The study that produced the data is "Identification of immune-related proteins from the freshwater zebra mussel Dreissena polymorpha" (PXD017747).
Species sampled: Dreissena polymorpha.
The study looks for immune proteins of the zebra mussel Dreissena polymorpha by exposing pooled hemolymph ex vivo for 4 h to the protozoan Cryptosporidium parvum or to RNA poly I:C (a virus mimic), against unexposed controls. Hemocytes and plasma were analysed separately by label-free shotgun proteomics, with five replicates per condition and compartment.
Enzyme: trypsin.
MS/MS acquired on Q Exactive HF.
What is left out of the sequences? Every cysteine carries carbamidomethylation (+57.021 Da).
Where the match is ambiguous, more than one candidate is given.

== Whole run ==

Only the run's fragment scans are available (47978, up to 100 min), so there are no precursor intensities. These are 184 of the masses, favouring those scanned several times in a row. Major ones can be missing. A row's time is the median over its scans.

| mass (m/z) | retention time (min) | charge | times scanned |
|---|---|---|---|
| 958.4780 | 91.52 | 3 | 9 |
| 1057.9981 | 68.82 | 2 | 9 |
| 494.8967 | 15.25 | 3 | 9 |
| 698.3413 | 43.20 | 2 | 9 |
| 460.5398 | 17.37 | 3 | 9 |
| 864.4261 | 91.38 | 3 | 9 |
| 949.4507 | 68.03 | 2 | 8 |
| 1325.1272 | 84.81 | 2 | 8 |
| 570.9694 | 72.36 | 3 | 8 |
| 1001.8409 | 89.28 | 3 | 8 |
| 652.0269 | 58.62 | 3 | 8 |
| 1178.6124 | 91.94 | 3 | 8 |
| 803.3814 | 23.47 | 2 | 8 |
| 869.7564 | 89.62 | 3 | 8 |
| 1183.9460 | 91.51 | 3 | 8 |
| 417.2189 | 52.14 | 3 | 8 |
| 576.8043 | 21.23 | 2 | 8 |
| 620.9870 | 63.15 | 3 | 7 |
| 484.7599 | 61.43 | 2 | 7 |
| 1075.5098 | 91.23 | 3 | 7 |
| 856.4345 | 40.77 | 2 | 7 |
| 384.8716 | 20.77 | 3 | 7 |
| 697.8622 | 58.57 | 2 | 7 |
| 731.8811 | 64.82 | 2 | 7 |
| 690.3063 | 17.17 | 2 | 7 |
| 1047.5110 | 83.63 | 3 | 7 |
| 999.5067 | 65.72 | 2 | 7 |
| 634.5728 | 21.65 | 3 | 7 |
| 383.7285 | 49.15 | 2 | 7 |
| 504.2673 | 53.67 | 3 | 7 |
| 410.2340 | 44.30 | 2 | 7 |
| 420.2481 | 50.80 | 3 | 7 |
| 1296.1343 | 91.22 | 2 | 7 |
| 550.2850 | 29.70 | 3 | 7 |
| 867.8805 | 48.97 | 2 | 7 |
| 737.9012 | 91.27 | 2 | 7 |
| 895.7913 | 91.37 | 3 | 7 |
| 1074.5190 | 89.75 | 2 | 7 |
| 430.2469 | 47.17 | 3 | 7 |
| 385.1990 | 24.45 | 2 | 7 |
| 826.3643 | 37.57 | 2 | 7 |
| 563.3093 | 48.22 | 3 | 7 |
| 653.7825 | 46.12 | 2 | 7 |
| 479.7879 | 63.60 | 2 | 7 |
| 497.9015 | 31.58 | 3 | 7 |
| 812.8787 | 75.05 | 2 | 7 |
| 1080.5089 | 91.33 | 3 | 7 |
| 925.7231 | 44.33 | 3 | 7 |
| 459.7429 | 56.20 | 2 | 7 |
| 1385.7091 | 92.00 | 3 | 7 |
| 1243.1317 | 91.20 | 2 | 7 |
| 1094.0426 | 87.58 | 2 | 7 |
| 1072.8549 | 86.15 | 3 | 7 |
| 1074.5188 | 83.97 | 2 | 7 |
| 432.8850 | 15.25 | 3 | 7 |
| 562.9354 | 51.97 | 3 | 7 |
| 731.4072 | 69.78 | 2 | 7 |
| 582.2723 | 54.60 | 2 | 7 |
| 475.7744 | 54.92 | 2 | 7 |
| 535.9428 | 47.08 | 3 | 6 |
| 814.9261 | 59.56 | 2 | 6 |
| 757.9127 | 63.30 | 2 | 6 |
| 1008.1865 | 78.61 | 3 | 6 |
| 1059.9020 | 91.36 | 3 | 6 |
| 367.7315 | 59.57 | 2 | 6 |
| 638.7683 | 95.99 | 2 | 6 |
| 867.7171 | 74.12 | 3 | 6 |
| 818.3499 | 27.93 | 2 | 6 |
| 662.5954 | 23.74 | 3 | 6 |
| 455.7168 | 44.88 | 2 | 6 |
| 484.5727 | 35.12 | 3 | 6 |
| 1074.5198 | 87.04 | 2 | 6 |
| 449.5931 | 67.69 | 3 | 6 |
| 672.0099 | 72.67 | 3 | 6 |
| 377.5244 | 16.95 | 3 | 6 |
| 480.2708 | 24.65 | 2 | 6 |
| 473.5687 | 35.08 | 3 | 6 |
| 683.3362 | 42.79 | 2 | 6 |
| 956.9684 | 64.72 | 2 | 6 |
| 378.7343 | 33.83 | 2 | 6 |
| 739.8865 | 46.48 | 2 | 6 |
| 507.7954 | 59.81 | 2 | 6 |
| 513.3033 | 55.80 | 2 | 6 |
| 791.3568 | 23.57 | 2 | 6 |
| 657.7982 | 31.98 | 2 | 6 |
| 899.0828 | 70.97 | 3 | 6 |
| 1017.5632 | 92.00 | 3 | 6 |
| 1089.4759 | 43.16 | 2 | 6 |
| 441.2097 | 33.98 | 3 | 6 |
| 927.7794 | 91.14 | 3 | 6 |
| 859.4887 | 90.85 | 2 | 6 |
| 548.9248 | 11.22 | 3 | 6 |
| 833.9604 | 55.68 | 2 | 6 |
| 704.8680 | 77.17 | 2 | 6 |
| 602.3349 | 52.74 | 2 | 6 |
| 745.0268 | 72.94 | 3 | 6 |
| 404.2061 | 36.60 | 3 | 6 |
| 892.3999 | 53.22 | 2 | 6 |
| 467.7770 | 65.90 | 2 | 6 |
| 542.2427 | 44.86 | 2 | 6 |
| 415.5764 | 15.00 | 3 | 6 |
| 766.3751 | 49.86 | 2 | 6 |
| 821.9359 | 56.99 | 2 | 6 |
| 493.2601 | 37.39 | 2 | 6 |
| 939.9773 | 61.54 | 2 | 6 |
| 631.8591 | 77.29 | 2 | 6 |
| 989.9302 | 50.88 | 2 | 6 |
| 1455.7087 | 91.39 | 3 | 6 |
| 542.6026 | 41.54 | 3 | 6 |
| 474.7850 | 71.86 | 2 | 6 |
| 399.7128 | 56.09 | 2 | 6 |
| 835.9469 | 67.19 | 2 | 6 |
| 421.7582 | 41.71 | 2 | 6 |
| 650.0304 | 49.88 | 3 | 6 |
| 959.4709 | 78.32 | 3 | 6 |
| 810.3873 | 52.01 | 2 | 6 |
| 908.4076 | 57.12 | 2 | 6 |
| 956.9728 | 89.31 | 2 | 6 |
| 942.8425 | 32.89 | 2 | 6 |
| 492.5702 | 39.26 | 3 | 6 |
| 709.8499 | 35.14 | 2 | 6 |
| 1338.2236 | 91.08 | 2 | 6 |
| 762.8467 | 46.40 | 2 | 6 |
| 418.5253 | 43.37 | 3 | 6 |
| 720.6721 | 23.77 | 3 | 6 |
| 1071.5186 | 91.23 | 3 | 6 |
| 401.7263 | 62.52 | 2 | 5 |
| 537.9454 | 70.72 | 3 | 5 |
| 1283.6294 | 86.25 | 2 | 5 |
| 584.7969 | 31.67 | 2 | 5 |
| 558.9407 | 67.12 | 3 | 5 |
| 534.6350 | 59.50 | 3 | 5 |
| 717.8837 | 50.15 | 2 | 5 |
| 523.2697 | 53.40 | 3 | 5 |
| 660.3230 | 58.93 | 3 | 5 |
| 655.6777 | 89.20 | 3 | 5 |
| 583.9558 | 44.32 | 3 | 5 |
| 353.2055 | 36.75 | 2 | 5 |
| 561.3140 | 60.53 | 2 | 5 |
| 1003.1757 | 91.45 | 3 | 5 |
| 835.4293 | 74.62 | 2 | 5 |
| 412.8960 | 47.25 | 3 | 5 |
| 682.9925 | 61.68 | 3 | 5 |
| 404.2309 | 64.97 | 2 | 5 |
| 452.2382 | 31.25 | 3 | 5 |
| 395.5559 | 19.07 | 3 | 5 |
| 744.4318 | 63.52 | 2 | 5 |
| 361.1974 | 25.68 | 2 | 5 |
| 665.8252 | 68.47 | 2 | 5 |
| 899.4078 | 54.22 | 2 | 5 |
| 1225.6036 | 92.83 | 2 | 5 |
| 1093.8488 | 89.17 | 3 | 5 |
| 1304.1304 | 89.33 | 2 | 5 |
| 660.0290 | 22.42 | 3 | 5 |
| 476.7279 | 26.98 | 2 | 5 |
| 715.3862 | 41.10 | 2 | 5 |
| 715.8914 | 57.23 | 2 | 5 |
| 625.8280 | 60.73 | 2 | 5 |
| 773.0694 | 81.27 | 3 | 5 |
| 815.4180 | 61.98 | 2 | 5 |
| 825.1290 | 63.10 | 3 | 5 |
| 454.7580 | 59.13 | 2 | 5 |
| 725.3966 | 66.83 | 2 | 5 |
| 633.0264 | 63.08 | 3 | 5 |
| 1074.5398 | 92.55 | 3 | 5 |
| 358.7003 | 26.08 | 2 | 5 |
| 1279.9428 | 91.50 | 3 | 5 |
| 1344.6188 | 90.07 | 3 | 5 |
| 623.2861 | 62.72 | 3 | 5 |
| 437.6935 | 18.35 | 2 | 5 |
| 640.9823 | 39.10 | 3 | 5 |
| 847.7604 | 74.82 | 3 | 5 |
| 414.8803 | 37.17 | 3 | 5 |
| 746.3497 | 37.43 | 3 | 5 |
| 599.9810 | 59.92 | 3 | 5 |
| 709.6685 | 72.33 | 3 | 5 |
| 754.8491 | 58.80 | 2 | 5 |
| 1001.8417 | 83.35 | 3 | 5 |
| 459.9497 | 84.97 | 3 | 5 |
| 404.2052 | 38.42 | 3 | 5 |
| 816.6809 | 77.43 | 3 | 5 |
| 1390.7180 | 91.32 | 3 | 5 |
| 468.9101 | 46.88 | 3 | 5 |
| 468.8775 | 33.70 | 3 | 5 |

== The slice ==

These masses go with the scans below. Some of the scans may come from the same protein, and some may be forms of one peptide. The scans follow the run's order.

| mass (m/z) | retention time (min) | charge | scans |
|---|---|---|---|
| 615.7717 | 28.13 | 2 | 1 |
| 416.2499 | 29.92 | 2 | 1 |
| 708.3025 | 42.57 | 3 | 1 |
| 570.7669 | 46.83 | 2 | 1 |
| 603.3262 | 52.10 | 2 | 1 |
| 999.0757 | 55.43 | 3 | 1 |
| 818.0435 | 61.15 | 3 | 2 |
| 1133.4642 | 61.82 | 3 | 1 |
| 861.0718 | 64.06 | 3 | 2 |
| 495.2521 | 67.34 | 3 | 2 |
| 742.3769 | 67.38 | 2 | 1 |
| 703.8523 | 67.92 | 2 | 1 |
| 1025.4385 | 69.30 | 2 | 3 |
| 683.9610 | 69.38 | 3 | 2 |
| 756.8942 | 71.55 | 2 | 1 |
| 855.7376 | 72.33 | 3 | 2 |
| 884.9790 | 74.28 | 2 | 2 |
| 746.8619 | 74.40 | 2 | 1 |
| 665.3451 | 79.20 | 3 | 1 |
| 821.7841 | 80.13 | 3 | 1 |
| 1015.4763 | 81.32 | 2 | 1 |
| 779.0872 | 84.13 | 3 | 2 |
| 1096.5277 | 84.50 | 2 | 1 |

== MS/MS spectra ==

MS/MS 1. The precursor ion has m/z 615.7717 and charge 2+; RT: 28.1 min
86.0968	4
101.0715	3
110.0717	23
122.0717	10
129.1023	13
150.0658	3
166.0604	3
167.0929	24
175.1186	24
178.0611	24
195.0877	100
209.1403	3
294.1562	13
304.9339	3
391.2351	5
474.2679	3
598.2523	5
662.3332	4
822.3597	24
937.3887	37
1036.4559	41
Candidate: GHVDCGMGLER, probability 99%
From: Alanine--tRNA ligase (DPMN_169393, A0A9D4DV47)
Annotation: imm(L/I) (86.10), imm(H) (110.07), a2 (167.09), y1 (175.12), b2 (195.09), b3 (294.16), y4 (474.27), y6 (662.33), y7 (822.36), y8 (937.39), y9 (1036.46)

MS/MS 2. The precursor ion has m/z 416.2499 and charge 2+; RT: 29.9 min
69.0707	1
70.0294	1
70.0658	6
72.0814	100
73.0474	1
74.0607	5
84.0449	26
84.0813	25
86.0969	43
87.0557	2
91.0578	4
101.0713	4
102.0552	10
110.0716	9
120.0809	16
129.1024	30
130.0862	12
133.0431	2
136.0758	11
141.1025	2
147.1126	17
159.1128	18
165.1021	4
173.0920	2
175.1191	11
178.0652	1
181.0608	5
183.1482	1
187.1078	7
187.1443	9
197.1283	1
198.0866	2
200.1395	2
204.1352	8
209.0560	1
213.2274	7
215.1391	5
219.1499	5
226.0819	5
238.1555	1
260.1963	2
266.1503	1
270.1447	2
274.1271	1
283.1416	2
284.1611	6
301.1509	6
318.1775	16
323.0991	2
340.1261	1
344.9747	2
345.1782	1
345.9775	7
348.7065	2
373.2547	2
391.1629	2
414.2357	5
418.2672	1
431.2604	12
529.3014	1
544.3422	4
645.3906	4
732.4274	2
Candidate: VSTLINGK, probability 99%
From: Alanine--tRNA ligase (DPMN_169393, A0A9D4DV47)
Annotation: imm(V) (72.08), imm(T) (74.06), imm(K-NH3) (84.08), imm(L/I) (86.10), imm(N) (87.06), y1-H2O (129.10), y1-NH3 (130.09), y1 (147.11), a2 (159.11), b2 (187.11), int. TL-CO (187.14), int. TL-H2O (197.13), y2 (204.14), int. TL (215.14), b3-H2O (270.14), y3-NH3 (301.15), y3 (318.18), y4-NH3 (414.24), y4 (431.26), y5 (544.34), y6 (645.39), y7 (732.43)

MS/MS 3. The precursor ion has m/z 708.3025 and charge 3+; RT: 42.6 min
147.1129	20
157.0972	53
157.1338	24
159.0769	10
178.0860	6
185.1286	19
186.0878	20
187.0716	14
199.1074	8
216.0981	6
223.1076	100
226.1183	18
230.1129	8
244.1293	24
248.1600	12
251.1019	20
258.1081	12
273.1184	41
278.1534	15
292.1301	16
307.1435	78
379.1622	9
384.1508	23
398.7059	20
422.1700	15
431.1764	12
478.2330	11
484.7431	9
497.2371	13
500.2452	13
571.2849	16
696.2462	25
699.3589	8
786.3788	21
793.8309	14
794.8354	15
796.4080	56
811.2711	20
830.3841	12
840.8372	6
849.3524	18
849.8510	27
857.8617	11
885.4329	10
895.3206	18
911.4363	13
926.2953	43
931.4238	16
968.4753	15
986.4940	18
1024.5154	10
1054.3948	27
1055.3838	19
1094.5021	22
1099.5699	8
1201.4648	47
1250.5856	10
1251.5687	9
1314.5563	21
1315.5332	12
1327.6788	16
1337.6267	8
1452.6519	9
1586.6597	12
Candidate: GVSYQSGQIFKDDCNDCK at M+2, probability 80%; GVSYQ(deam)SGQIFKDDCNDCK at M+1, probability 10%
Either deamidation, or the instrument picked a heavier isotope.
From: Sushi, von Willebrand factor type A, EGF and pentraxin domain-containing protein 1 (DPMN_153624, A0A9D4J685)
Annotation (best match): y1 (147.11), b2 (157.10), b3-H2O (226.12), b3 (244.13), int. QSG (273.12), y2 (307.14), int. SYQ (379.16), y3 (422.17), int. VSYQ (478.23), y5 (696.25), y13++ (793.83), y6 (811.27), y14-NH3++ (849.35), y14-NH3++ 13C (849.85), y14++ (857.86), y7 (926.30), y8 (1054.39), y9 (1201.46), y10 (1314.56), y13 (1586.66)

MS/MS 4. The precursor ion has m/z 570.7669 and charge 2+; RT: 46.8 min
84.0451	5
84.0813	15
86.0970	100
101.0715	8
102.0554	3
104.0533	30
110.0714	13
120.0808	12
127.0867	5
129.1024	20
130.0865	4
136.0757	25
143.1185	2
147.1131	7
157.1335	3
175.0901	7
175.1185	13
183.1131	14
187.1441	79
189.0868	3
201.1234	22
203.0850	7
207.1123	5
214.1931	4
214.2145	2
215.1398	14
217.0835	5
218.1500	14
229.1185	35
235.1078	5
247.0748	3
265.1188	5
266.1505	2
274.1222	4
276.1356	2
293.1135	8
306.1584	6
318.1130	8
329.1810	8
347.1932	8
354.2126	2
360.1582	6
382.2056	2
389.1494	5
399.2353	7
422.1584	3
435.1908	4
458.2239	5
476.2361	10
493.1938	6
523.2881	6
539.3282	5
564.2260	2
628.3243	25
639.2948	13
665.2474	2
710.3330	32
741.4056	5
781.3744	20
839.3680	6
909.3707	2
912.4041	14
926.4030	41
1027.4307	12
Candidate: IDMAAYEEAK, probability 99%
From: Alanine--tRNA ligase (DPMN_169393, A0A9D4DV47)
Annotation: imm(E-H2O) (84.05), imm(K-NH3) (84.08), imm(L/I) (86.10), imm(E) (102.06), imm(M) (104.05), y1-H2O (129.10), y1-NH3 (130.09), imm(Y) (136.08), y1 (147.11), int. MA-CO (175.09), a2 (201.12), int. MA (203.09), int. AY-CO (207.11), y2 (218.15), b2 (229.12), int. AY (235.11), int. DM (247.07), int. YE-CO (265.12), int. MAA (274.12), int. YE (293.11), int. DMA (318.11), y3-H2O (329.18), y3 (347.19), b3 (360.16), int. DMAA (389.15), int. YEE (422.16), int. AAYE (435.19), y4-H2O (458.22), y4 (476.24), int. AYEE (493.19), y5 (639.29), y6 (710.33), y7 (781.37), y8 (912.40), y9 (1027.43)

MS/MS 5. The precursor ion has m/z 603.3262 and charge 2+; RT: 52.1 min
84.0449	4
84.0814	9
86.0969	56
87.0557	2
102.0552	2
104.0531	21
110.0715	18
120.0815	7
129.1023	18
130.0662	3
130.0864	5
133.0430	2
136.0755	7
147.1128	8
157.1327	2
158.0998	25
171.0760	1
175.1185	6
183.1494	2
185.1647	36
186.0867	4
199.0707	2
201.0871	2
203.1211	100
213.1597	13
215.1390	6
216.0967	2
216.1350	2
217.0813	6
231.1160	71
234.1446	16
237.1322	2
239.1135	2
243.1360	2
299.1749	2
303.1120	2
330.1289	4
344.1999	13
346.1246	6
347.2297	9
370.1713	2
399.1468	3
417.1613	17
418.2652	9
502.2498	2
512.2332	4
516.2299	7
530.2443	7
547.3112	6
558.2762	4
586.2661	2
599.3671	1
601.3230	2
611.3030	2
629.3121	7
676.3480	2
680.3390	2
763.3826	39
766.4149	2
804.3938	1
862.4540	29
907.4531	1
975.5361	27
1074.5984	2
Candidate: MVIVSEEAISK, probability 99%
From: Alanine--tRNA ligase (DPMN_169393, A0A9D4DV47)
Annotation: imm(E-H2O) (84.04), imm(K-NH3) (84.08), imm(L/I) (86.10), imm(E) (102.06), imm(M) (104.05), y1-H2O (129.10), y1-NH3 (130.09), y1 (147.11), int. VI-CO (185.16), int. SE-H2O (199.07), int. EA (201.09), a2 (203.12), int. VI (213.16), y2-H2O (216.14), int. SE (217.08), b2 (231.12), y2 (234.14), int. EEA (330.13), b3 (344.20), int. SEE (346.12), y3 (347.23), int. SEEA (417.16), y4 (418.27), y5 (547.31), y6 (676.35), y7 (763.38), y8 (862.45), y9 (975.54), y10 (1074.60)

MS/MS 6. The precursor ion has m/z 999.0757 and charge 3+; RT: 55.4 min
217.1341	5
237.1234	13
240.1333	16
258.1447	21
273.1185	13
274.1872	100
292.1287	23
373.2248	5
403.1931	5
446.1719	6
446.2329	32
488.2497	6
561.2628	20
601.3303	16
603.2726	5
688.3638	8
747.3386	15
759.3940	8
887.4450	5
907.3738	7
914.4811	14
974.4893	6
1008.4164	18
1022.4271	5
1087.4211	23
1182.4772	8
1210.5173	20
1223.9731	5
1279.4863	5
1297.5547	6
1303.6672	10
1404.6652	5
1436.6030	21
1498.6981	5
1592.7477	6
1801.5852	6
Candidate: GVTYQSGQPFKDDCNDCTCWDGEVR at M+1, probability 70%; GVTYQSGQ(deam)PFKDDCNDCTCWDGEVR, probability 20%
Either deamidation, or the instrument picked a heavier isotope.
From: Sushi, von Willebrand factor type A, EGF and pentraxin domain-containing protein 1 (DPMN_153624, A0A9D4J685)
Annotation (best match): b3-H2O (240.13), b3 (258.14), int. QSG (273.12), y2 (274.19), int. PFK (373.22), b4-H2O (403.19), int. PFKD (488.25), int. PFKDD (603.27), y8 (1022.43), y17++ (1087.42), y9 (1182.48), y10-H2O (1279.49), y14 (1801.59)

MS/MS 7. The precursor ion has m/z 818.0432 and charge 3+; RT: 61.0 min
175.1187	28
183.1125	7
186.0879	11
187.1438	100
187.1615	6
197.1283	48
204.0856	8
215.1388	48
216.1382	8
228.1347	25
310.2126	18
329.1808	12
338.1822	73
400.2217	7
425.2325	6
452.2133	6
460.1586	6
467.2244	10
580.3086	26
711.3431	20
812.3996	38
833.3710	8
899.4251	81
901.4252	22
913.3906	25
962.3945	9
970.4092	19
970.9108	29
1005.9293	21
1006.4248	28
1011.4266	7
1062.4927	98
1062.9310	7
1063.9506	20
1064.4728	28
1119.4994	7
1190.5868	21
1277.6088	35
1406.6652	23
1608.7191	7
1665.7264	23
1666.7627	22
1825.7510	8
Candidate: ITLNANCGSDESKYSTMLEYR, probability 99%
From: KY-like immunoglobulin-like domain-containing protein (DPMN_098605, A0A9D4LCH7)
Annotation: y1 (175.12), int. NA (186.09), a2 (187.14), b2-H2O (197.13), b2 (215.14), int. LN (228.13), b3-H2O (310.21), int. TLN (329.18), y2 (338.18), int. TLNA (400.22), int. NANC (460.16), y3 (467.22), y4 (580.31), y5 (711.34), y6 (812.40), y14++ (833.37), y7 (899.43), y15++ (913.39), y16++ (970.41), y16++ 13C (970.91), y17++ (1005.93), y17++ 13C (1006.42), y8 (1062.49), y19++ (1119.50), y9 (1190.59), y10 (1277.61), y11 (1406.67), y13 (1608.72), y14 (1665.73)

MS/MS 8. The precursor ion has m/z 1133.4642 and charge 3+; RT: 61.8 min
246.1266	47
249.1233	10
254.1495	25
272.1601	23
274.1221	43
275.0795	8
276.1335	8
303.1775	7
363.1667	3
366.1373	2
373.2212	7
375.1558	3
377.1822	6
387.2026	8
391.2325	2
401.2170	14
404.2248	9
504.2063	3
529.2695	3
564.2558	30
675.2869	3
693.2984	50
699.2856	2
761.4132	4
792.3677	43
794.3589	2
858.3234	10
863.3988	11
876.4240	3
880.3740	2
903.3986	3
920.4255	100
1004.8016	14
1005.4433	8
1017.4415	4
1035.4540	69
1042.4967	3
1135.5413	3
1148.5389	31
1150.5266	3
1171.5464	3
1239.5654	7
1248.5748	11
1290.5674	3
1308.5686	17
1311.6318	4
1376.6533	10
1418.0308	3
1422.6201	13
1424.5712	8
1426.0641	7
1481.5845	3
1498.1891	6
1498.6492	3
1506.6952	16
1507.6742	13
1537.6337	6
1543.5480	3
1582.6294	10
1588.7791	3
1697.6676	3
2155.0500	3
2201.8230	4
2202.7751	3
Candidate: GLTFQSGETFKDDCNDCNCLDGAVECTQR at M+1, probability 90%; GLTFQSGETFKDDCN(deam)DCNCLDGAVECTQR, probability 5%
Either deamidation, or the instrument picked a heavier isotope.
From: Sushi, von Willebrand factor type A, EGF and pentraxin domain-containing protein 1 (DPMN_153624, A0A9D4J685)
Annotation (best match): int. CL-CO (246.13), int. TF (249.12), b3-H2O (254.15), b3 (272.16), int. CL (274.12), int. CN (275.08), int. FQ (276.13), y2 (303.18), int. FQS (363.17), int. TFQ (377.18), y3-NH3 (387.20), b4-H2O (401.22), y3 (404.22), y4 (564.26), y5-H2O (675.29), y5 (693.30), y6 (792.37), y7 (863.40), y8-NH3 (903.40), y8 (920.43), y9-H2O (1017.44), y9 (1035.45), y10 (1148.54), y11-H2O (1290.57), y11 (1308.57), b12 (1311.63), y12 (1422.62), y24++ (1426.06), y13 (1582.63), y14 (1697.67)

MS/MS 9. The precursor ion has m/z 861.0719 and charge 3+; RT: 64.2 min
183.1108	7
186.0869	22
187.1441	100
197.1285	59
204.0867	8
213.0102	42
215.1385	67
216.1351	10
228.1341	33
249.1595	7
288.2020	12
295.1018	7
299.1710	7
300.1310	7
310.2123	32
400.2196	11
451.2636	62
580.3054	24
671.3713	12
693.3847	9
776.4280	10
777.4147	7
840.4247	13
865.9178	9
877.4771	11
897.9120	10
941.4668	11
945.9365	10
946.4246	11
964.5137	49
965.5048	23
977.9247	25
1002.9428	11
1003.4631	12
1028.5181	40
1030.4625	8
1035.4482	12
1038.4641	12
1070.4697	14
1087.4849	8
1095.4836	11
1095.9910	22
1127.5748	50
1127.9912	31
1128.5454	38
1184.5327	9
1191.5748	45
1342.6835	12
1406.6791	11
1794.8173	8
Against scan 7, the neutral mass is about 129.09 Da heavier. Shared peaks include that scan's b2. Moved by the same mass: that scan's y5 to 840.42 (y6 here), y6 to 941.47 (y7 here), y7 to 1028.52 (y8 here), y8 to 1191.57 (y9 here), y10 to 1406.68 (y11 here).
Candidate: ITLNANCGSDESKYSTM(ox)LEYRL, probability 99%
From: KY-like immunoglobulin-like domain-containing protein (DPMN_098605, A0A9D4LCH7)
Annotation: int. NA (186.09), a2 (187.14), b2-H2O (197.13), b2 (215.14), int. SK (216.14), int. LN (228.13), y2 (288.20), int. LNA (299.17), int. NAN (300.13), b3-H2O (310.21), int. TLNA (400.22), y3 (451.26), y4 (580.31), y5 (693.38), y6-CH4SO (776.43), y6 (840.42), y15-CH4SO++ (865.92), y7-CH4SO (877.48), y15++ (897.91), y7 (941.47), y16++ (977.92), y8 (1028.52), y18-CH4SO++ (1038.46), y18++ (1070.47), y9-CH4SO (1127.57), y9 (1191.57), y11 (1406.68), y15 (1794.82)

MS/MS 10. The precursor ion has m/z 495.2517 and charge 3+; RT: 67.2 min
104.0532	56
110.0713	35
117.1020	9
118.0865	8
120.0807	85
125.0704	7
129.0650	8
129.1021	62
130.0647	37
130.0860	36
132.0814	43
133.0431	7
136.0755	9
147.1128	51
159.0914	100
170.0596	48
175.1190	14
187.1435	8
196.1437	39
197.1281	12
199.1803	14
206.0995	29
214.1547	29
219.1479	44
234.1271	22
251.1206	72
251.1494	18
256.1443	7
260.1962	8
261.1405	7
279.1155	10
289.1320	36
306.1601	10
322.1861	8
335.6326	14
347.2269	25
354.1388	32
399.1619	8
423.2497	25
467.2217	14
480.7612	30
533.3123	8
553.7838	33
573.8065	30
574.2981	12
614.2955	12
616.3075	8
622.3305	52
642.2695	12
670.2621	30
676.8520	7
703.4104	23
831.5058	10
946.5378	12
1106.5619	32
Candidate: MFVCDKGLWSLK, probability 99%
From: Sushi, von Willebrand factor type A, EGF and pentraxin domain-containing protein 1 (DPMN_153624, A0A9D4J685)
Annotation: imm(M) (104.05), imm(F) (120.08), y1-H2O (129.10), y1-NH3 (130.09), imm(C(cam)) (133.04), y1 (147.11), imm(W) (159.09), a2 (251.12), y2 (260.20), b2 (279.12), y3 (347.23), b8-H2O++ (467.22), y9++ (553.78), y11++ (676.85), y6 (703.41), y7 (831.51), y8 (946.54), y9 (1106.56)

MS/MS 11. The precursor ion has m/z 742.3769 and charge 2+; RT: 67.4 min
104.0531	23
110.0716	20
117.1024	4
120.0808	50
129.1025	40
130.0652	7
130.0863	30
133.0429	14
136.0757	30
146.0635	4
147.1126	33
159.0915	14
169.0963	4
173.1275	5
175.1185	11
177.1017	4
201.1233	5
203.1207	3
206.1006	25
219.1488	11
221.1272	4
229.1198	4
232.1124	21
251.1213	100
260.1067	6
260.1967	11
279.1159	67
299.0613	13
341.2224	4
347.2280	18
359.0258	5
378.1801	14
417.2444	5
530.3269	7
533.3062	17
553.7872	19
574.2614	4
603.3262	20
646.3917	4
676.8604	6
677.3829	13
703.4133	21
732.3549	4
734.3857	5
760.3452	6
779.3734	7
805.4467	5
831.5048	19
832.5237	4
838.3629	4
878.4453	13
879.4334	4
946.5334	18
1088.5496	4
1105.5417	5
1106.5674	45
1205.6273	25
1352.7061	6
Same neutral mass as scan 10, in a different charge state and at about the same time. Shared peaks include scan 10's y2, y3, y6, y7, y8, y9, y9++ and y11++.
Candidate: MFVCDKGLWSLK, probability 99%
From: Sushi, von Willebrand factor type A, EGF and pentraxin domain-containing protein 1 (DPMN_153624, A0A9D4J685)
Annotation: imm(M) (104.05), imm(F) (120.08), y1-H2O (129.10), y1-NH3 (130.09), imm(C(cam)) (133.04), y1 (147.11), imm(W) (159.09), int. SL-CO (173.13), int. SL (201.12), int. VC-CO (232.11), a2 (251.12), int. VC (260.11), y2 (260.20), b2 (279.12), y3 (347.23), b3 (378.18), y4 (533.31), y9++ (553.79), y10++ (603.33), y5 (646.39), y11++ (676.86), y6 (703.41), y7 (831.50), b7 (838.36), y8 (946.53), y9-H2O (1088.55), y9 (1106.57), y10 (1205.63), y11 (1352.71)

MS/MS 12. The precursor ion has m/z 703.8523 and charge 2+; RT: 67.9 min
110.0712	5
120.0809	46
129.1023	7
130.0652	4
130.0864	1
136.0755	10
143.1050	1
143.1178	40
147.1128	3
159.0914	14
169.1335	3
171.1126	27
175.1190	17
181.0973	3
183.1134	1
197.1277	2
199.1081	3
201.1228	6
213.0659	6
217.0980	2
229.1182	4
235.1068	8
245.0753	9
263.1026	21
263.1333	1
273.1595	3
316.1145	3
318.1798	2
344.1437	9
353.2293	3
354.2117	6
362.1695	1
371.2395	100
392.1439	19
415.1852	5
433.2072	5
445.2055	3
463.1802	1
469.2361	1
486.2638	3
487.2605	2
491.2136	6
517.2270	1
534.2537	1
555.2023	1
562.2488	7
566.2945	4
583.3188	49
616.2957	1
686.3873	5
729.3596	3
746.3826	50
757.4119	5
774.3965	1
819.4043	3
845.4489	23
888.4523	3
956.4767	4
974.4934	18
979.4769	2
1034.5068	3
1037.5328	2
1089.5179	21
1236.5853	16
Candidate: AVFDEVYPDPVR, probability 99%
From: Alanine--tRNA ligase (DPMN_169393, A0A9D4DV47)
Annotation: imm(F) (120.08), imm(Y) (136.08), a2 (143.12), int. PV-CO (169.13), b2 (171.11), y1 (175.12), int. PV (197.13), int. EV-CO (201.12), int. EV (229.12), int. FD-CO (235.11), int. DE (245.08), int. FD (263.10), b3 (318.18), int. DEV (344.14), y3-H2O (353.23), y3-NH3 (354.21), int. VFD (362.17), y3 (371.24), int. FDE (392.14), b4 (433.21), y4-NH3 (469.24), y4 (486.26), int. VFDE (491.21), a5 (534.25), b5 (562.25), y5-NH3 (566.29), y5 (583.32), y6-NH3 (729.36), y6 (746.38), y7 (845.45), y8-H2O (956.48), y8 (974.49), y9 (1089.52), y10 (1236.59)

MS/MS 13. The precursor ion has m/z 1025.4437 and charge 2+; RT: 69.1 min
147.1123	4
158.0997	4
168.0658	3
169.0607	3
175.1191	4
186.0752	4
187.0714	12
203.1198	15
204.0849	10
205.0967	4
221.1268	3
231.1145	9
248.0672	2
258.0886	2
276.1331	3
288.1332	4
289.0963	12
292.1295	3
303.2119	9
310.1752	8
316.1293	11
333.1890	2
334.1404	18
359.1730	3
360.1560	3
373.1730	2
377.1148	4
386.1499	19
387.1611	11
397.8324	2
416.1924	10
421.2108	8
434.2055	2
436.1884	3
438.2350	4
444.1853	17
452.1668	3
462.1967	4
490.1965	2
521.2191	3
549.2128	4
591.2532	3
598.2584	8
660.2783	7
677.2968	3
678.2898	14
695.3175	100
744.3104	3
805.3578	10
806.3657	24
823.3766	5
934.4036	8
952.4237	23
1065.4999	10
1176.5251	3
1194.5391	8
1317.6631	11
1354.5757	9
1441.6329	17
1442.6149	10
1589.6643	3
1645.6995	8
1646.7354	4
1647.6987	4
Candidate: EGFAGFSCEIEQPCQYK, probability 90%
From: Sushi, von Willebrand factor type A, EGF and pentraxin domain-containing protein 1 (DPMN_153624, A0A9D4J685)
Annotation: y1 (147.11), b2-H2O (169.06), b2 (187.07), int. GF (205.10), int. PC (258.09), int. GFA (276.13), int. CQ (289.10), int. QY (292.13), y2 (310.18), b3-H2O (316.13), b3 (334.14), int. SCE (377.11), int. QPC (386.15), b4-H2O (387.16), y3-NH3 (421.21), a5 (434.21), y3 (438.24), b5-H2O (444.19), b5 (462.20), int. SCEI (490.20), int. PCQY (549.21), b6-H2O (591.25), y4 (598.26), b7-H2O (678.29), y5 (695.32), y6 (823.38), y7-H2O (934.40), y7 (952.42), y8 (1065.50), y9-H2O (1176.53), y9 (1194.54), y10 (1354.58), y13 (1645.70)

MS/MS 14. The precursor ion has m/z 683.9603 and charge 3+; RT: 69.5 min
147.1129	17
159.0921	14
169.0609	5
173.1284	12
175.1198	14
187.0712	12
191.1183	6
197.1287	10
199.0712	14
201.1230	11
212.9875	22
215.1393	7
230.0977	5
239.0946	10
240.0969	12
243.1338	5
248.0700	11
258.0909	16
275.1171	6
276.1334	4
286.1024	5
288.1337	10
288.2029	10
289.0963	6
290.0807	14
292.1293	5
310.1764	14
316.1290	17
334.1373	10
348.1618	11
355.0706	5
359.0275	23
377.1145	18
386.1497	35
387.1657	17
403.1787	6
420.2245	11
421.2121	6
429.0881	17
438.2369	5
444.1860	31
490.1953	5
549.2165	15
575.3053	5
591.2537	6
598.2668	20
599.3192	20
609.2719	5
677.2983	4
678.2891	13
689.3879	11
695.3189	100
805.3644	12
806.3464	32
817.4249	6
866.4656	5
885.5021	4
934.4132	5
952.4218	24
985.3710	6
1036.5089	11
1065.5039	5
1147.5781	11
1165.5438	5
The same neutral mass as scan 13, in a different charge state and at about the same time. Recurring here: that scan's b3, y1, y2, y3, y4, y5, y7 and y8.
Candidate: EGFAGFSCEIEQPCQYK, probability 99%
From: Sushi, von Willebrand factor type A, EGF and pentraxin domain-containing protein 1 (DPMN_153624, A0A9D4J685)
Annotation: y1 (147.11), b2-H2O (169.06), b2 (187.07), int. EI-CO (215.14), int. PC-CO (230.10), int. EI (243.13), int. SC (248.07), int. PC (258.09), int. GFA (276.13), int. CQ (289.10), int. CE (290.08), int. QY (292.13), y2 (310.18), b3-H2O (316.13), b3 (334.14), y5++ (348.16), int. SCE (377.11), int. QPC (386.15), b4-H2O (387.17), y3-H2O (420.22), y3-NH3 (421.21), y3 (438.24), b5-H2O (444.19), int. SCEI (490.20), int. PCQY (549.22), b6-H2O (591.25), y4 (598.27), b6 (609.27), precursor-NH3+++ (678.29), y5 (695.32), y6-NH3 (806.35), y7-H2O (934.41), y7 (952.42), b9 (985.37), y8 (1065.50)

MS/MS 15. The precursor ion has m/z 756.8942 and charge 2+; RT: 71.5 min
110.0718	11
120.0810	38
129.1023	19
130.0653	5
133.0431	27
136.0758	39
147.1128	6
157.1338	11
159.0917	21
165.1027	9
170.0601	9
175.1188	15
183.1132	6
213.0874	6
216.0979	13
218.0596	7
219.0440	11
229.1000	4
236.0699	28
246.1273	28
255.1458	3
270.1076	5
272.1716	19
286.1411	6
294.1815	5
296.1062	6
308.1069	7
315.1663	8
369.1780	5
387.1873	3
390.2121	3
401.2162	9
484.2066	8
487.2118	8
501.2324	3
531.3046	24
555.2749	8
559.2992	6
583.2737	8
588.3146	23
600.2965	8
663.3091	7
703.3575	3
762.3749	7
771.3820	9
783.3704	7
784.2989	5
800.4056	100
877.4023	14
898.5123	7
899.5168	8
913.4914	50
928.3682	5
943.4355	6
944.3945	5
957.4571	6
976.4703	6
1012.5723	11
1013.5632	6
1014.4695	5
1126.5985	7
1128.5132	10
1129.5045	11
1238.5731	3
Candidate: LGDTNVLPGDVAWR, probability 99%
From: Alanine--tRNA ligase (DPMN_169393, A0A9D4DV47)
Annotation: imm(W) (159.09), y1 (175.12), int. PGD (270.11), b3 (286.14), int. TNV (315.17), b4-H2O (369.18), b4 (387.19), b5-NH3 (484.21), b5 (501.23), y4 (531.30), b6-NH3 (583.27), b6 (600.30), y6 (703.36), y7-NH3 (783.37), y7 (800.41), y8 (913.49), y9 (1012.57), y10 (1126.60)

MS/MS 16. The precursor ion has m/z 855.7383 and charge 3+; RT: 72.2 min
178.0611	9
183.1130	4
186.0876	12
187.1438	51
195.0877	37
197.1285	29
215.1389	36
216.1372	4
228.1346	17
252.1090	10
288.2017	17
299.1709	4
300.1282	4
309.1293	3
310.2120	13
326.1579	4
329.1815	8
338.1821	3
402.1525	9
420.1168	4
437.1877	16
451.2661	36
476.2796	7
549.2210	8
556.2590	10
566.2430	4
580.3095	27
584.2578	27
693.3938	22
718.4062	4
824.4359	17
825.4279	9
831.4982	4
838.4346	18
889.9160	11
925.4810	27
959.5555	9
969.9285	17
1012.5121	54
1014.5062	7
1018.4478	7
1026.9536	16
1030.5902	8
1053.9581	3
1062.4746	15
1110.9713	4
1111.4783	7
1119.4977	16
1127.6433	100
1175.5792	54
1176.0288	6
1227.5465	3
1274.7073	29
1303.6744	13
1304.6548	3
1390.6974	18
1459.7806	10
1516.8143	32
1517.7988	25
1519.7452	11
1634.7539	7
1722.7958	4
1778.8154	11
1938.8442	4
Relative to scan 9, this peptide measures about 16.00 Da lighter. Shared peaks include scan 9's b2, y2, y3, y4 and y5. Moved by the same mass: scan 9's y6 to 824.44, y7 to 925.48, y8 to 1012.51, y9 to 1175.58, y11 to 1390.70.
Candidate: ITLNANCGSDESKYSTMLEYRL, probability 99%
From: KY-like immunoglobulin-like domain-containing protein (DPMN_098605, A0A9D4LCH7)
Annotation: int. NA (186.09), a2 (187.14), b2-H2O (197.13), b2 (215.14), int. LN (228.13), y2 (288.20), int. LNA (299.17), int. NAN (300.13), b3-H2O (310.21), int. TLN (329.18), int. CGSD (420.12), y3 (451.27), y4 (580.31), y5 (693.39), y6 (824.44), y15++ (889.92), y7 (925.48), y16++ (969.93), y8 (1012.51), y17-NH3++ (1018.45), y17++ (1026.95), y18-NH3++ (1053.96), y18++ (1062.47), y19-NH3++ (1110.97), y19-NH3++ 13C (1111.48), y19++ (1119.50), y9 (1175.58), y20++ (1176.03), y10 (1303.67), y11 (1390.70), y12 (1519.75), y13 (1634.75), y15 (1778.82), y16 (1938.84)

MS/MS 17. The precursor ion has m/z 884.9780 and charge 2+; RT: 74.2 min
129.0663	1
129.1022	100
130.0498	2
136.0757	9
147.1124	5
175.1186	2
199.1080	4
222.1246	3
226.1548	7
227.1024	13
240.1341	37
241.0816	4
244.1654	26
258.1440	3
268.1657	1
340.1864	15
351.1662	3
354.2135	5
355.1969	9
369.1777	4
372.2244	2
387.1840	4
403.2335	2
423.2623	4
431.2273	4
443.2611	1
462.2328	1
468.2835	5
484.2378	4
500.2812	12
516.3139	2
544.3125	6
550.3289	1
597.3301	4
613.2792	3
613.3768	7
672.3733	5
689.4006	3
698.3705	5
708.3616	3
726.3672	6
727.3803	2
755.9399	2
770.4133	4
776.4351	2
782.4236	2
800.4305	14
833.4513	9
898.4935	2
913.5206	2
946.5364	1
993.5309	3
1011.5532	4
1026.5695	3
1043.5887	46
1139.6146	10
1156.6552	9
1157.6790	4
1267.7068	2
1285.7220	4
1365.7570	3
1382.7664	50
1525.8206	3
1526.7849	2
Candidate: (ac)-SEKPELPLGYLGAQPK, probability 99%
From: KY-like immunoglobulin-like domain-containing protein (DPMN_098605, A0A9D4LCH7)
Annotation: int. GA (129.07), y1-H2O (129.10), b1 (130.05), imm(Y) (136.08), y1 (147.11), int. PE-CO (199.11), y2-H2O (226.15), int. PE (227.10), int. EK-H2O (240.13), b2-H2O (241.08), y2 (244.17), int. EK (258.14), int. PLG (268.17), int. PEL (340.19), y3-H2O (354.21), y3-NH3 (355.20), b3-H2O (369.18), y3 (372.22), b3 (387.18), int. PLGY (431.23), y4 (443.26), int. KPEL (468.28), b4 (484.24), y5 (500.28), int. PLGYL (544.31), b5 (613.28), y6 (613.38), a6 (698.37), b6-H2O (708.36), b6 (726.37), y14++ (755.94), y7 (776.44), y8 (833.45), y9 (946.54), b9 (993.53), y10-NH3 (1026.57), y10 (1043.59), y11 (1156.66), y12-H2O (1267.71), y12 (1285.72), y13-NH3 (1365.76), y13 (1382.77)

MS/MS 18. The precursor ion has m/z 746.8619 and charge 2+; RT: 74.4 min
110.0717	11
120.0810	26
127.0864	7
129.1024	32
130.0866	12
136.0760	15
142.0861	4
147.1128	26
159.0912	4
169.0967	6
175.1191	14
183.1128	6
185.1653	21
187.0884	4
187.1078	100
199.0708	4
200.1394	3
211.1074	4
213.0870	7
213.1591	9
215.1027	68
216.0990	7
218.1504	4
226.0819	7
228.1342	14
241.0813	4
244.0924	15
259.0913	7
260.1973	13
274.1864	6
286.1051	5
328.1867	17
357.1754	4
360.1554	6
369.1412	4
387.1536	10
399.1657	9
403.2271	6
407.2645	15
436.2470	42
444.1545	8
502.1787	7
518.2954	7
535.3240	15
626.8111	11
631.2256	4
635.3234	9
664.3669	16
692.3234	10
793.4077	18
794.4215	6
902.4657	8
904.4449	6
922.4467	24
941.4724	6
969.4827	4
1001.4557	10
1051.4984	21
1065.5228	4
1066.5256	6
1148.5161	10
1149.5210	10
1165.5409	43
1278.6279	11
Candidate: DVINEEEEQFLK, probability 99%
From: Alanine--tRNA ligase (DPMN_169393, A0A9D4DV47)
Annotation: imm(F) (120.08), y1-H2O (129.10), y1-NH3 (130.09), y1 (147.11), int. VI-CO (185.17), a2 (187.11), int. IN-CO (200.14), int. VI (213.16), b2 (215.10), int. NE-CO (216.10), int. NE-H2O (226.08), int. IN (228.13), int. EE-H2O (241.08), int. NE (244.09), int. EE (259.09), y2 (260.20), b3 (328.19), int. INE (357.18), int. EEQ-H2O (369.14), int. EEQ (387.15), y3 (407.26), int. NEEE (502.18), y4-NH3 (518.30), y4 (535.32), y5 (664.37), y6 (793.41), y7-H2O (904.44), y7 (922.45), y8 (1051.50), y9-NH3 (1148.52), y9-NH3 13C (1149.52), y9 (1165.54), y10 (1278.63)

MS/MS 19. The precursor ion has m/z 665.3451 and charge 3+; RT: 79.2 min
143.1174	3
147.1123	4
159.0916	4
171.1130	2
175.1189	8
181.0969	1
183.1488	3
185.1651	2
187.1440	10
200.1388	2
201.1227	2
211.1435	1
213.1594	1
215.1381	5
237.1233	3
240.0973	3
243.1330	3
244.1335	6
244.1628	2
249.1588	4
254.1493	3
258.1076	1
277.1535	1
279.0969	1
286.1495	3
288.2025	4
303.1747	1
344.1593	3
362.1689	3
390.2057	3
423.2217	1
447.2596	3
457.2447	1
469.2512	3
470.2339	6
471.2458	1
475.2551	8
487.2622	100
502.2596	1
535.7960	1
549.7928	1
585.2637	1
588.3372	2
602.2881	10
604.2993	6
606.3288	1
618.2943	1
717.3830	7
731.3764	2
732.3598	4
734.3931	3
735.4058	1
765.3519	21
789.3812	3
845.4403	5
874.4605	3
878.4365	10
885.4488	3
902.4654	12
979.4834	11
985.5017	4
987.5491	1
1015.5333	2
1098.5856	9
Candidate: IPTYLEQGLTLYDPSQR, probability 99%
From: Sushi, von Willebrand factor type A, EGF and pentraxin domain-containing protein 1 (DPMN_153624, A0A9D4J685)
Annotation: int. GL-CO (143.12), int. GL (171.11), y1 (175.12), a2 (183.15), int. LT-CO (187.14), b2 (211.14), int. LT (215.14), int. EQ-H2O (240.10), int. LE (243.13), y4++ (244.13), int. YL-CO (249.16), int. EQ (258.11), int. YL (277.15), int. YD (279.10), y2-NH3 (286.15), y2 (303.17), int. PTY-H2O (344.16), int. PTY (362.17), y3 (390.21), a4 (447.26), b4-H2O (457.24), y4-H2O (469.25), y4-NH3 (470.23), b4 (475.26), y4 (487.26), y5-NH3 (585.26), b5 (588.34), y5 (602.29), int. PTYLE (604.30), b6 (717.38), int. PTYLEQ (732.36), y6 (765.35), b7 (845.44), a8 (874.46), y7 (878.44), b8 (902.47), y8 (979.48), b10-H2O (1098.59)

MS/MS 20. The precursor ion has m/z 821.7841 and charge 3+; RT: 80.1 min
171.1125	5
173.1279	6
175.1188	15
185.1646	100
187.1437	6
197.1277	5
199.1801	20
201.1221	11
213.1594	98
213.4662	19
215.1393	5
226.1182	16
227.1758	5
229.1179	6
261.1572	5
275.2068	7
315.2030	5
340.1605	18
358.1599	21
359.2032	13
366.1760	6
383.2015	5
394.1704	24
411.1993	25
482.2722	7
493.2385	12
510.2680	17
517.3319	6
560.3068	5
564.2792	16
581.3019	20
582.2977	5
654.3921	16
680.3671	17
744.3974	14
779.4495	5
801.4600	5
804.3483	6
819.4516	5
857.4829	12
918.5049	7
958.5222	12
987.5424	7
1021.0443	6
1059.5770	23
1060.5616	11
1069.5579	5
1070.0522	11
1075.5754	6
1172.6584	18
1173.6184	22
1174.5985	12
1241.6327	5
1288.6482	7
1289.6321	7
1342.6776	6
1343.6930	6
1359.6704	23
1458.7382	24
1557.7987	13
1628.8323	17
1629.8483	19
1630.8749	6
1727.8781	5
Candidate: VIIPGANAVAVVADGEWFHLEKK, probability 99%
From: KY-like immunoglobulin-like domain-containing protein (DPMN_098605, A0A9D4LCH7)
Annotation: int. AV (171.11), a2 (185.16), int. II-CO (199.18), b2 (213.16), int. PGA (226.12), int. II (227.18), y2 (275.21), int. PGAN (340.16), int. PGANA (411.20), int. PGANAV (510.27), y4 (517.33), y5 (654.39), y6 (801.46), y7 (987.54), y19++ (1021.04), y20-H2O++ (1060.56), y20++ (1069.56), y20++ 13C (1070.05), y9 (1173.62), y10 (1288.65), y11 (1359.67), y12 (1458.74), y13 (1557.80), y14 (1628.83), y14 13C (1629.85), y15 (1727.88)

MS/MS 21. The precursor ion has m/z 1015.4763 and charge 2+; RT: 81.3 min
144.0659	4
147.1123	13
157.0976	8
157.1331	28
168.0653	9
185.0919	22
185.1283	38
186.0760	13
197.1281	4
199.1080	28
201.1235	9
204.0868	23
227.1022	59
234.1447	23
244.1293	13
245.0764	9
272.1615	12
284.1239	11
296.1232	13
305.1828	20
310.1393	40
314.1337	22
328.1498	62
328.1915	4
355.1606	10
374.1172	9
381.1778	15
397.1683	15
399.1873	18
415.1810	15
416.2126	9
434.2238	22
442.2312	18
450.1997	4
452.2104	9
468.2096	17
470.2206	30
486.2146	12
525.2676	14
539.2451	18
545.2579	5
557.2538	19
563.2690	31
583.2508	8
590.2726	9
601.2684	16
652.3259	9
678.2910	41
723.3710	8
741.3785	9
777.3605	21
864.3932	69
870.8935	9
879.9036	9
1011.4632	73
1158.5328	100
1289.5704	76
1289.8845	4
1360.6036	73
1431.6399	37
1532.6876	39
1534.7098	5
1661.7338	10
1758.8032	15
Candidate: ALSPETAAMFFSVDEEASK, probability 99%
From: Alanine--tRNA ligase (DPMN_169393, A0A9D4DV47)
Annotation: y1 (147.11), int. SP-CO (157.10), a2 (157.13), int. SP (185.09), b2 (185.13), int. PE-CO (199.11), int. LS (201.12), int. PE (227.10), y2 (234.14), int. TAA (244.13), int. DE (245.08), b3 (272.16), int. SPE-H2O (296.12), y3 (305.18), int. PET-H2O (310.14), int. SPE (314.13), int. PET (328.15), int. DEE (374.12), int. PETA (399.19), int. SPET (415.18), y4-H2O (416.21), y4 (434.22), int. PETAA (470.22), y5-H2O (545.26), y5 (563.27), int. PETAAM (601.27), b7-H2O (652.33), y6 (678.29), b8-H2O (723.37), b8 (741.38), y7 (777.36), y8 (864.39), y16-H2O++ (870.89), y16++ (879.90), y9 (1011.46), y10 (1158.53), y11 (1289.57), y12 (1360.60), y13 (1431.64), y14 (1532.69), y15 (1661.73), y16 (1758.80)

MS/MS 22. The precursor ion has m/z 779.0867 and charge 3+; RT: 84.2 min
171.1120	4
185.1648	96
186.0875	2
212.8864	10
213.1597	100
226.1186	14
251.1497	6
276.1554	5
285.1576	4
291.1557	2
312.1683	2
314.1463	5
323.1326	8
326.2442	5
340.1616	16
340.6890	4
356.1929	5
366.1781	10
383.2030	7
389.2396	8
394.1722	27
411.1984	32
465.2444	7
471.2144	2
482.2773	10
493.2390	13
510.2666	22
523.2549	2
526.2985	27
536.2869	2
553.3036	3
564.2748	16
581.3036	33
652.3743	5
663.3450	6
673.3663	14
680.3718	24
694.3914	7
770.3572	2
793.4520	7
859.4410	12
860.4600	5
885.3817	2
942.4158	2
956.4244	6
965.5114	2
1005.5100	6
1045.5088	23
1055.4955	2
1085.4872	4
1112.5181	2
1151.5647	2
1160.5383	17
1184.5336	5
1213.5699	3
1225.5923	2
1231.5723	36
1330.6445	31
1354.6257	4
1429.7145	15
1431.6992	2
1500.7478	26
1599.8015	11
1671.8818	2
Compared with scan 20, this peptide measures about 128.09 Da lighter. Shared peaks include scan 20's b2. Moved by the same mass: scan 20's y4 to 389.24 (y3 here), y5 to 526.30 (y4 here), y6 to 673.37 (y5 here), y7 to 859.44 (y6 here), y9 to 1045.51 (y8 here).
Candidate: VIIPGANAVAVVADGEWFHLEK, probability 99%
From: KY-like immunoglobulin-like domain-containing protein (DPMN_098605, A0A9D4LCH7)
Annotation: int. AV (171.11), a2 (185.16), int. AN (186.09), b2 (213.16), int. PGA (226.12), int. HL (251.15), y2 (276.16), int. NAV (285.16), int. GANA (314.15), b3 (326.24), int. PGAN (340.16), int. ANAV (356.19), y3 (389.24), int. PGANA (411.20), int. WFH (471.21), int. PGANAV (510.27), y8++ (523.25), y4 (526.30), y5 (673.37), y6 (859.44), y19++ (1005.51), y8 (1045.51), y9 (1160.54), y10-H2O (1213.57), y10 (1231.57), y11 (1330.64), y12 (1429.71), y13 (1500.75)

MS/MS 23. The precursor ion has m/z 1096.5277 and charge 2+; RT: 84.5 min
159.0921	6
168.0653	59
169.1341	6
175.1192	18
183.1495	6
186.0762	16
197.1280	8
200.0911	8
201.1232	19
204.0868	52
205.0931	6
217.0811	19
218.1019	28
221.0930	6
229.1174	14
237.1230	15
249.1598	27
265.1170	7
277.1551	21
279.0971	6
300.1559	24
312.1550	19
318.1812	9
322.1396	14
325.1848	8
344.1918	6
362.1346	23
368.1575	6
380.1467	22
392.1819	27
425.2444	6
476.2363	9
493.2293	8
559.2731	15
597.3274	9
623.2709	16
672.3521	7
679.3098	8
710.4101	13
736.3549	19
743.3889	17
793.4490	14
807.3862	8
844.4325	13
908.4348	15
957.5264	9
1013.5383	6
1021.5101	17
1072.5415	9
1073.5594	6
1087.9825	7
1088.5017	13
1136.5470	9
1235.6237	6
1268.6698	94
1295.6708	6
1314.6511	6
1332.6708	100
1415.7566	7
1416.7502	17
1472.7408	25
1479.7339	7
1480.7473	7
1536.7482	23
Candidate: LYDTYGFPVDLTALM(ox)AEEK, probability 99%
From: Alanine--tRNA ligase (DPMN_169393, A0A9D4DV47)
Annotation: a2 (249.16), b2 (277.16), int. PVD (312.16), int. TYG (322.14), int. YDT-H2O (362.13), int. YGF (368.16), int. YDT (380.15), b3 (392.18), y4 (476.24), b4 (493.23), y5-CH4SO (559.27), int. PVDLTA (597.33), y5 (623.27), y6-CH4SO (672.35), y6 (736.35), y7-CH4SO (743.39), y7 (807.39), y8 (908.43), y9-CH4SO (957.53), y9 (1021.51), y10 (1136.55), y11 (1235.62), y12-CH4SO (1268.67), y12-H2O (1314.65), y12 (1332.67), y13 (1479.73), y13 13C (1480.75), y14 (1536.75)

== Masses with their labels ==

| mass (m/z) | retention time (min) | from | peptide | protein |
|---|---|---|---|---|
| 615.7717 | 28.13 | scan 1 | GHVDCGMGLER | Alanine--tRNA ligase (A0A9D4DV47) |
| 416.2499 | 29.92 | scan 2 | VSTLINGK | Alanine--tRNA ligase (A0A9D4DV47) |
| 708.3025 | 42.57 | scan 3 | GVSYQSGQIFKDDCNDCK at M+2 (uncertain) | Sushi, von Willebrand factor type A, EGF and pentraxin domain-containing protein 1 (A0A9D4J685) |
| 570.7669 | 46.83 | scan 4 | IDMAAYEEAK | Alanine--tRNA ligase (A0A9D4DV47) |
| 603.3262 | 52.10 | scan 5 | MVIVSEEAISK | Alanine--tRNA ligase (A0A9D4DV47) |
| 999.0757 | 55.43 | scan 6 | GVTYQSGQPFKDDCNDCTCWDGEVR at M+1 (uncertain) | Sushi, von Willebrand factor type A, EGF and pentraxin domain-containing protein 1 (A0A9D4J685) |
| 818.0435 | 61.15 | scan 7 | ITLNANCGSDESKYSTMLEYR | KY-like immunoglobulin-like domain-containing protein (A0A9D4LCH7) |
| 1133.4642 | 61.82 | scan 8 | GLTFQSGETFKDDCNDCNCLDGAVECTQR at M+1 | Sushi, von Willebrand factor type A, EGF and pentraxin domain-containing protein 1 (A0A9D4J685) |
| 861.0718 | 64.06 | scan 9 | ITLNANCGSDESKYSTM(ox)LEYRL | KY-like immunoglobulin-like domain-containing protein (A0A9D4LCH7) |
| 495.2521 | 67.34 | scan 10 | MFVCDKGLWSLK | Sushi, von Willebrand factor type A, EGF and pentraxin domain-containing protein 1 (A0A9D4J685) |
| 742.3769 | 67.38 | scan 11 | MFVCDKGLWSLK | Sushi, von Willebrand factor type A, EGF and pentraxin domain-containing protein 1 (A0A9D4J685) |
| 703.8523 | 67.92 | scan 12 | AVFDEVYPDPVR | Alanine--tRNA ligase (A0A9D4DV47) |
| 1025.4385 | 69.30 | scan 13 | EGFAGFSCEIEQPCQYK | Sushi, von Willebrand factor type A, EGF and pentraxin domain-containing protein 1 (A0A9D4J685) |
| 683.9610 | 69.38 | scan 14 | EGFAGFSCEIEQPCQYK | Sushi, von Willebrand factor type A, EGF and pentraxin domain-containing protein 1 (A0A9D4J685) |
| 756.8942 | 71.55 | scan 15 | LGDTNVLPGDVAWR | Alanine--tRNA ligase (A0A9D4DV47) |
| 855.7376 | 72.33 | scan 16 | ITLNANCGSDESKYSTMLEYRL | KY-like immunoglobulin-like domain-containing protein (A0A9D4LCH7) |
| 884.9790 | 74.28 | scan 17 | (ac)-SEKPELPLGYLGAQPK | KY-like immunoglobulin-like domain-containing protein (A0A9D4LCH7) |
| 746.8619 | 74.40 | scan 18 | DVINEEEEQFLK | Alanine--tRNA ligase (A0A9D4DV47) |
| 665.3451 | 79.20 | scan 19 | IPTYLEQGLTLYDPSQR | Sushi, von Willebrand factor type A, EGF and pentraxin domain-containing protein 1 (A0A9D4J685) |
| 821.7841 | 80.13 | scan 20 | VIIPGANAVAVVADGEWFHLEKK | KY-like immunoglobulin-like domain-containing protein (A0A9D4LCH7) |
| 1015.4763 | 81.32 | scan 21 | ALSPETAAMFFSVDEEASK | Alanine--tRNA ligase (A0A9D4DV47) |
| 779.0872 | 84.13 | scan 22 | VIIPGANAVAVVADGEWFHLEK | KY-like immunoglobulin-like domain-containing protein (A0A9D4LCH7) |
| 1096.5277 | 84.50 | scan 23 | LYDTYGFPVDLTALM(ox)AEEK | Alanine--tRNA ligase (A0A9D4DV47) |

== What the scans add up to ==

- Scans 1, 2, 4, 5, 12, 15, 18, 21 and 23: 9 peptides of Alanine--tRNA ligase (DPMN_169393, A0A9D4DV47). These scans cover residues 76-86, 213-224, 240-272, 276-285, 521-532, 574-584, 721-739 and 764-771 of its 805 residues.
- Scans 3, 6, 8, 10, 11, 13, 14 and 19: 6 peptides of Sushi, von Willebrand factor type A, EGF and pentraxin domain-containing protein 1 (DPMN_153624, A0A9D4J685). These scans cover residues 991-1007, 1042-1053, 1131-1165, 1187-1215 and 1226-1250 of its 1313 residues.
- Scans 7, 9, 16, 17, 20 and 22: 5 peptides of KY-like immunoglobulin-like domain-containing protein (DPMN_098605, A0A9D4LCH7). These scans cover residues 2-17, 158-180 and 200-221 of its 221 residues.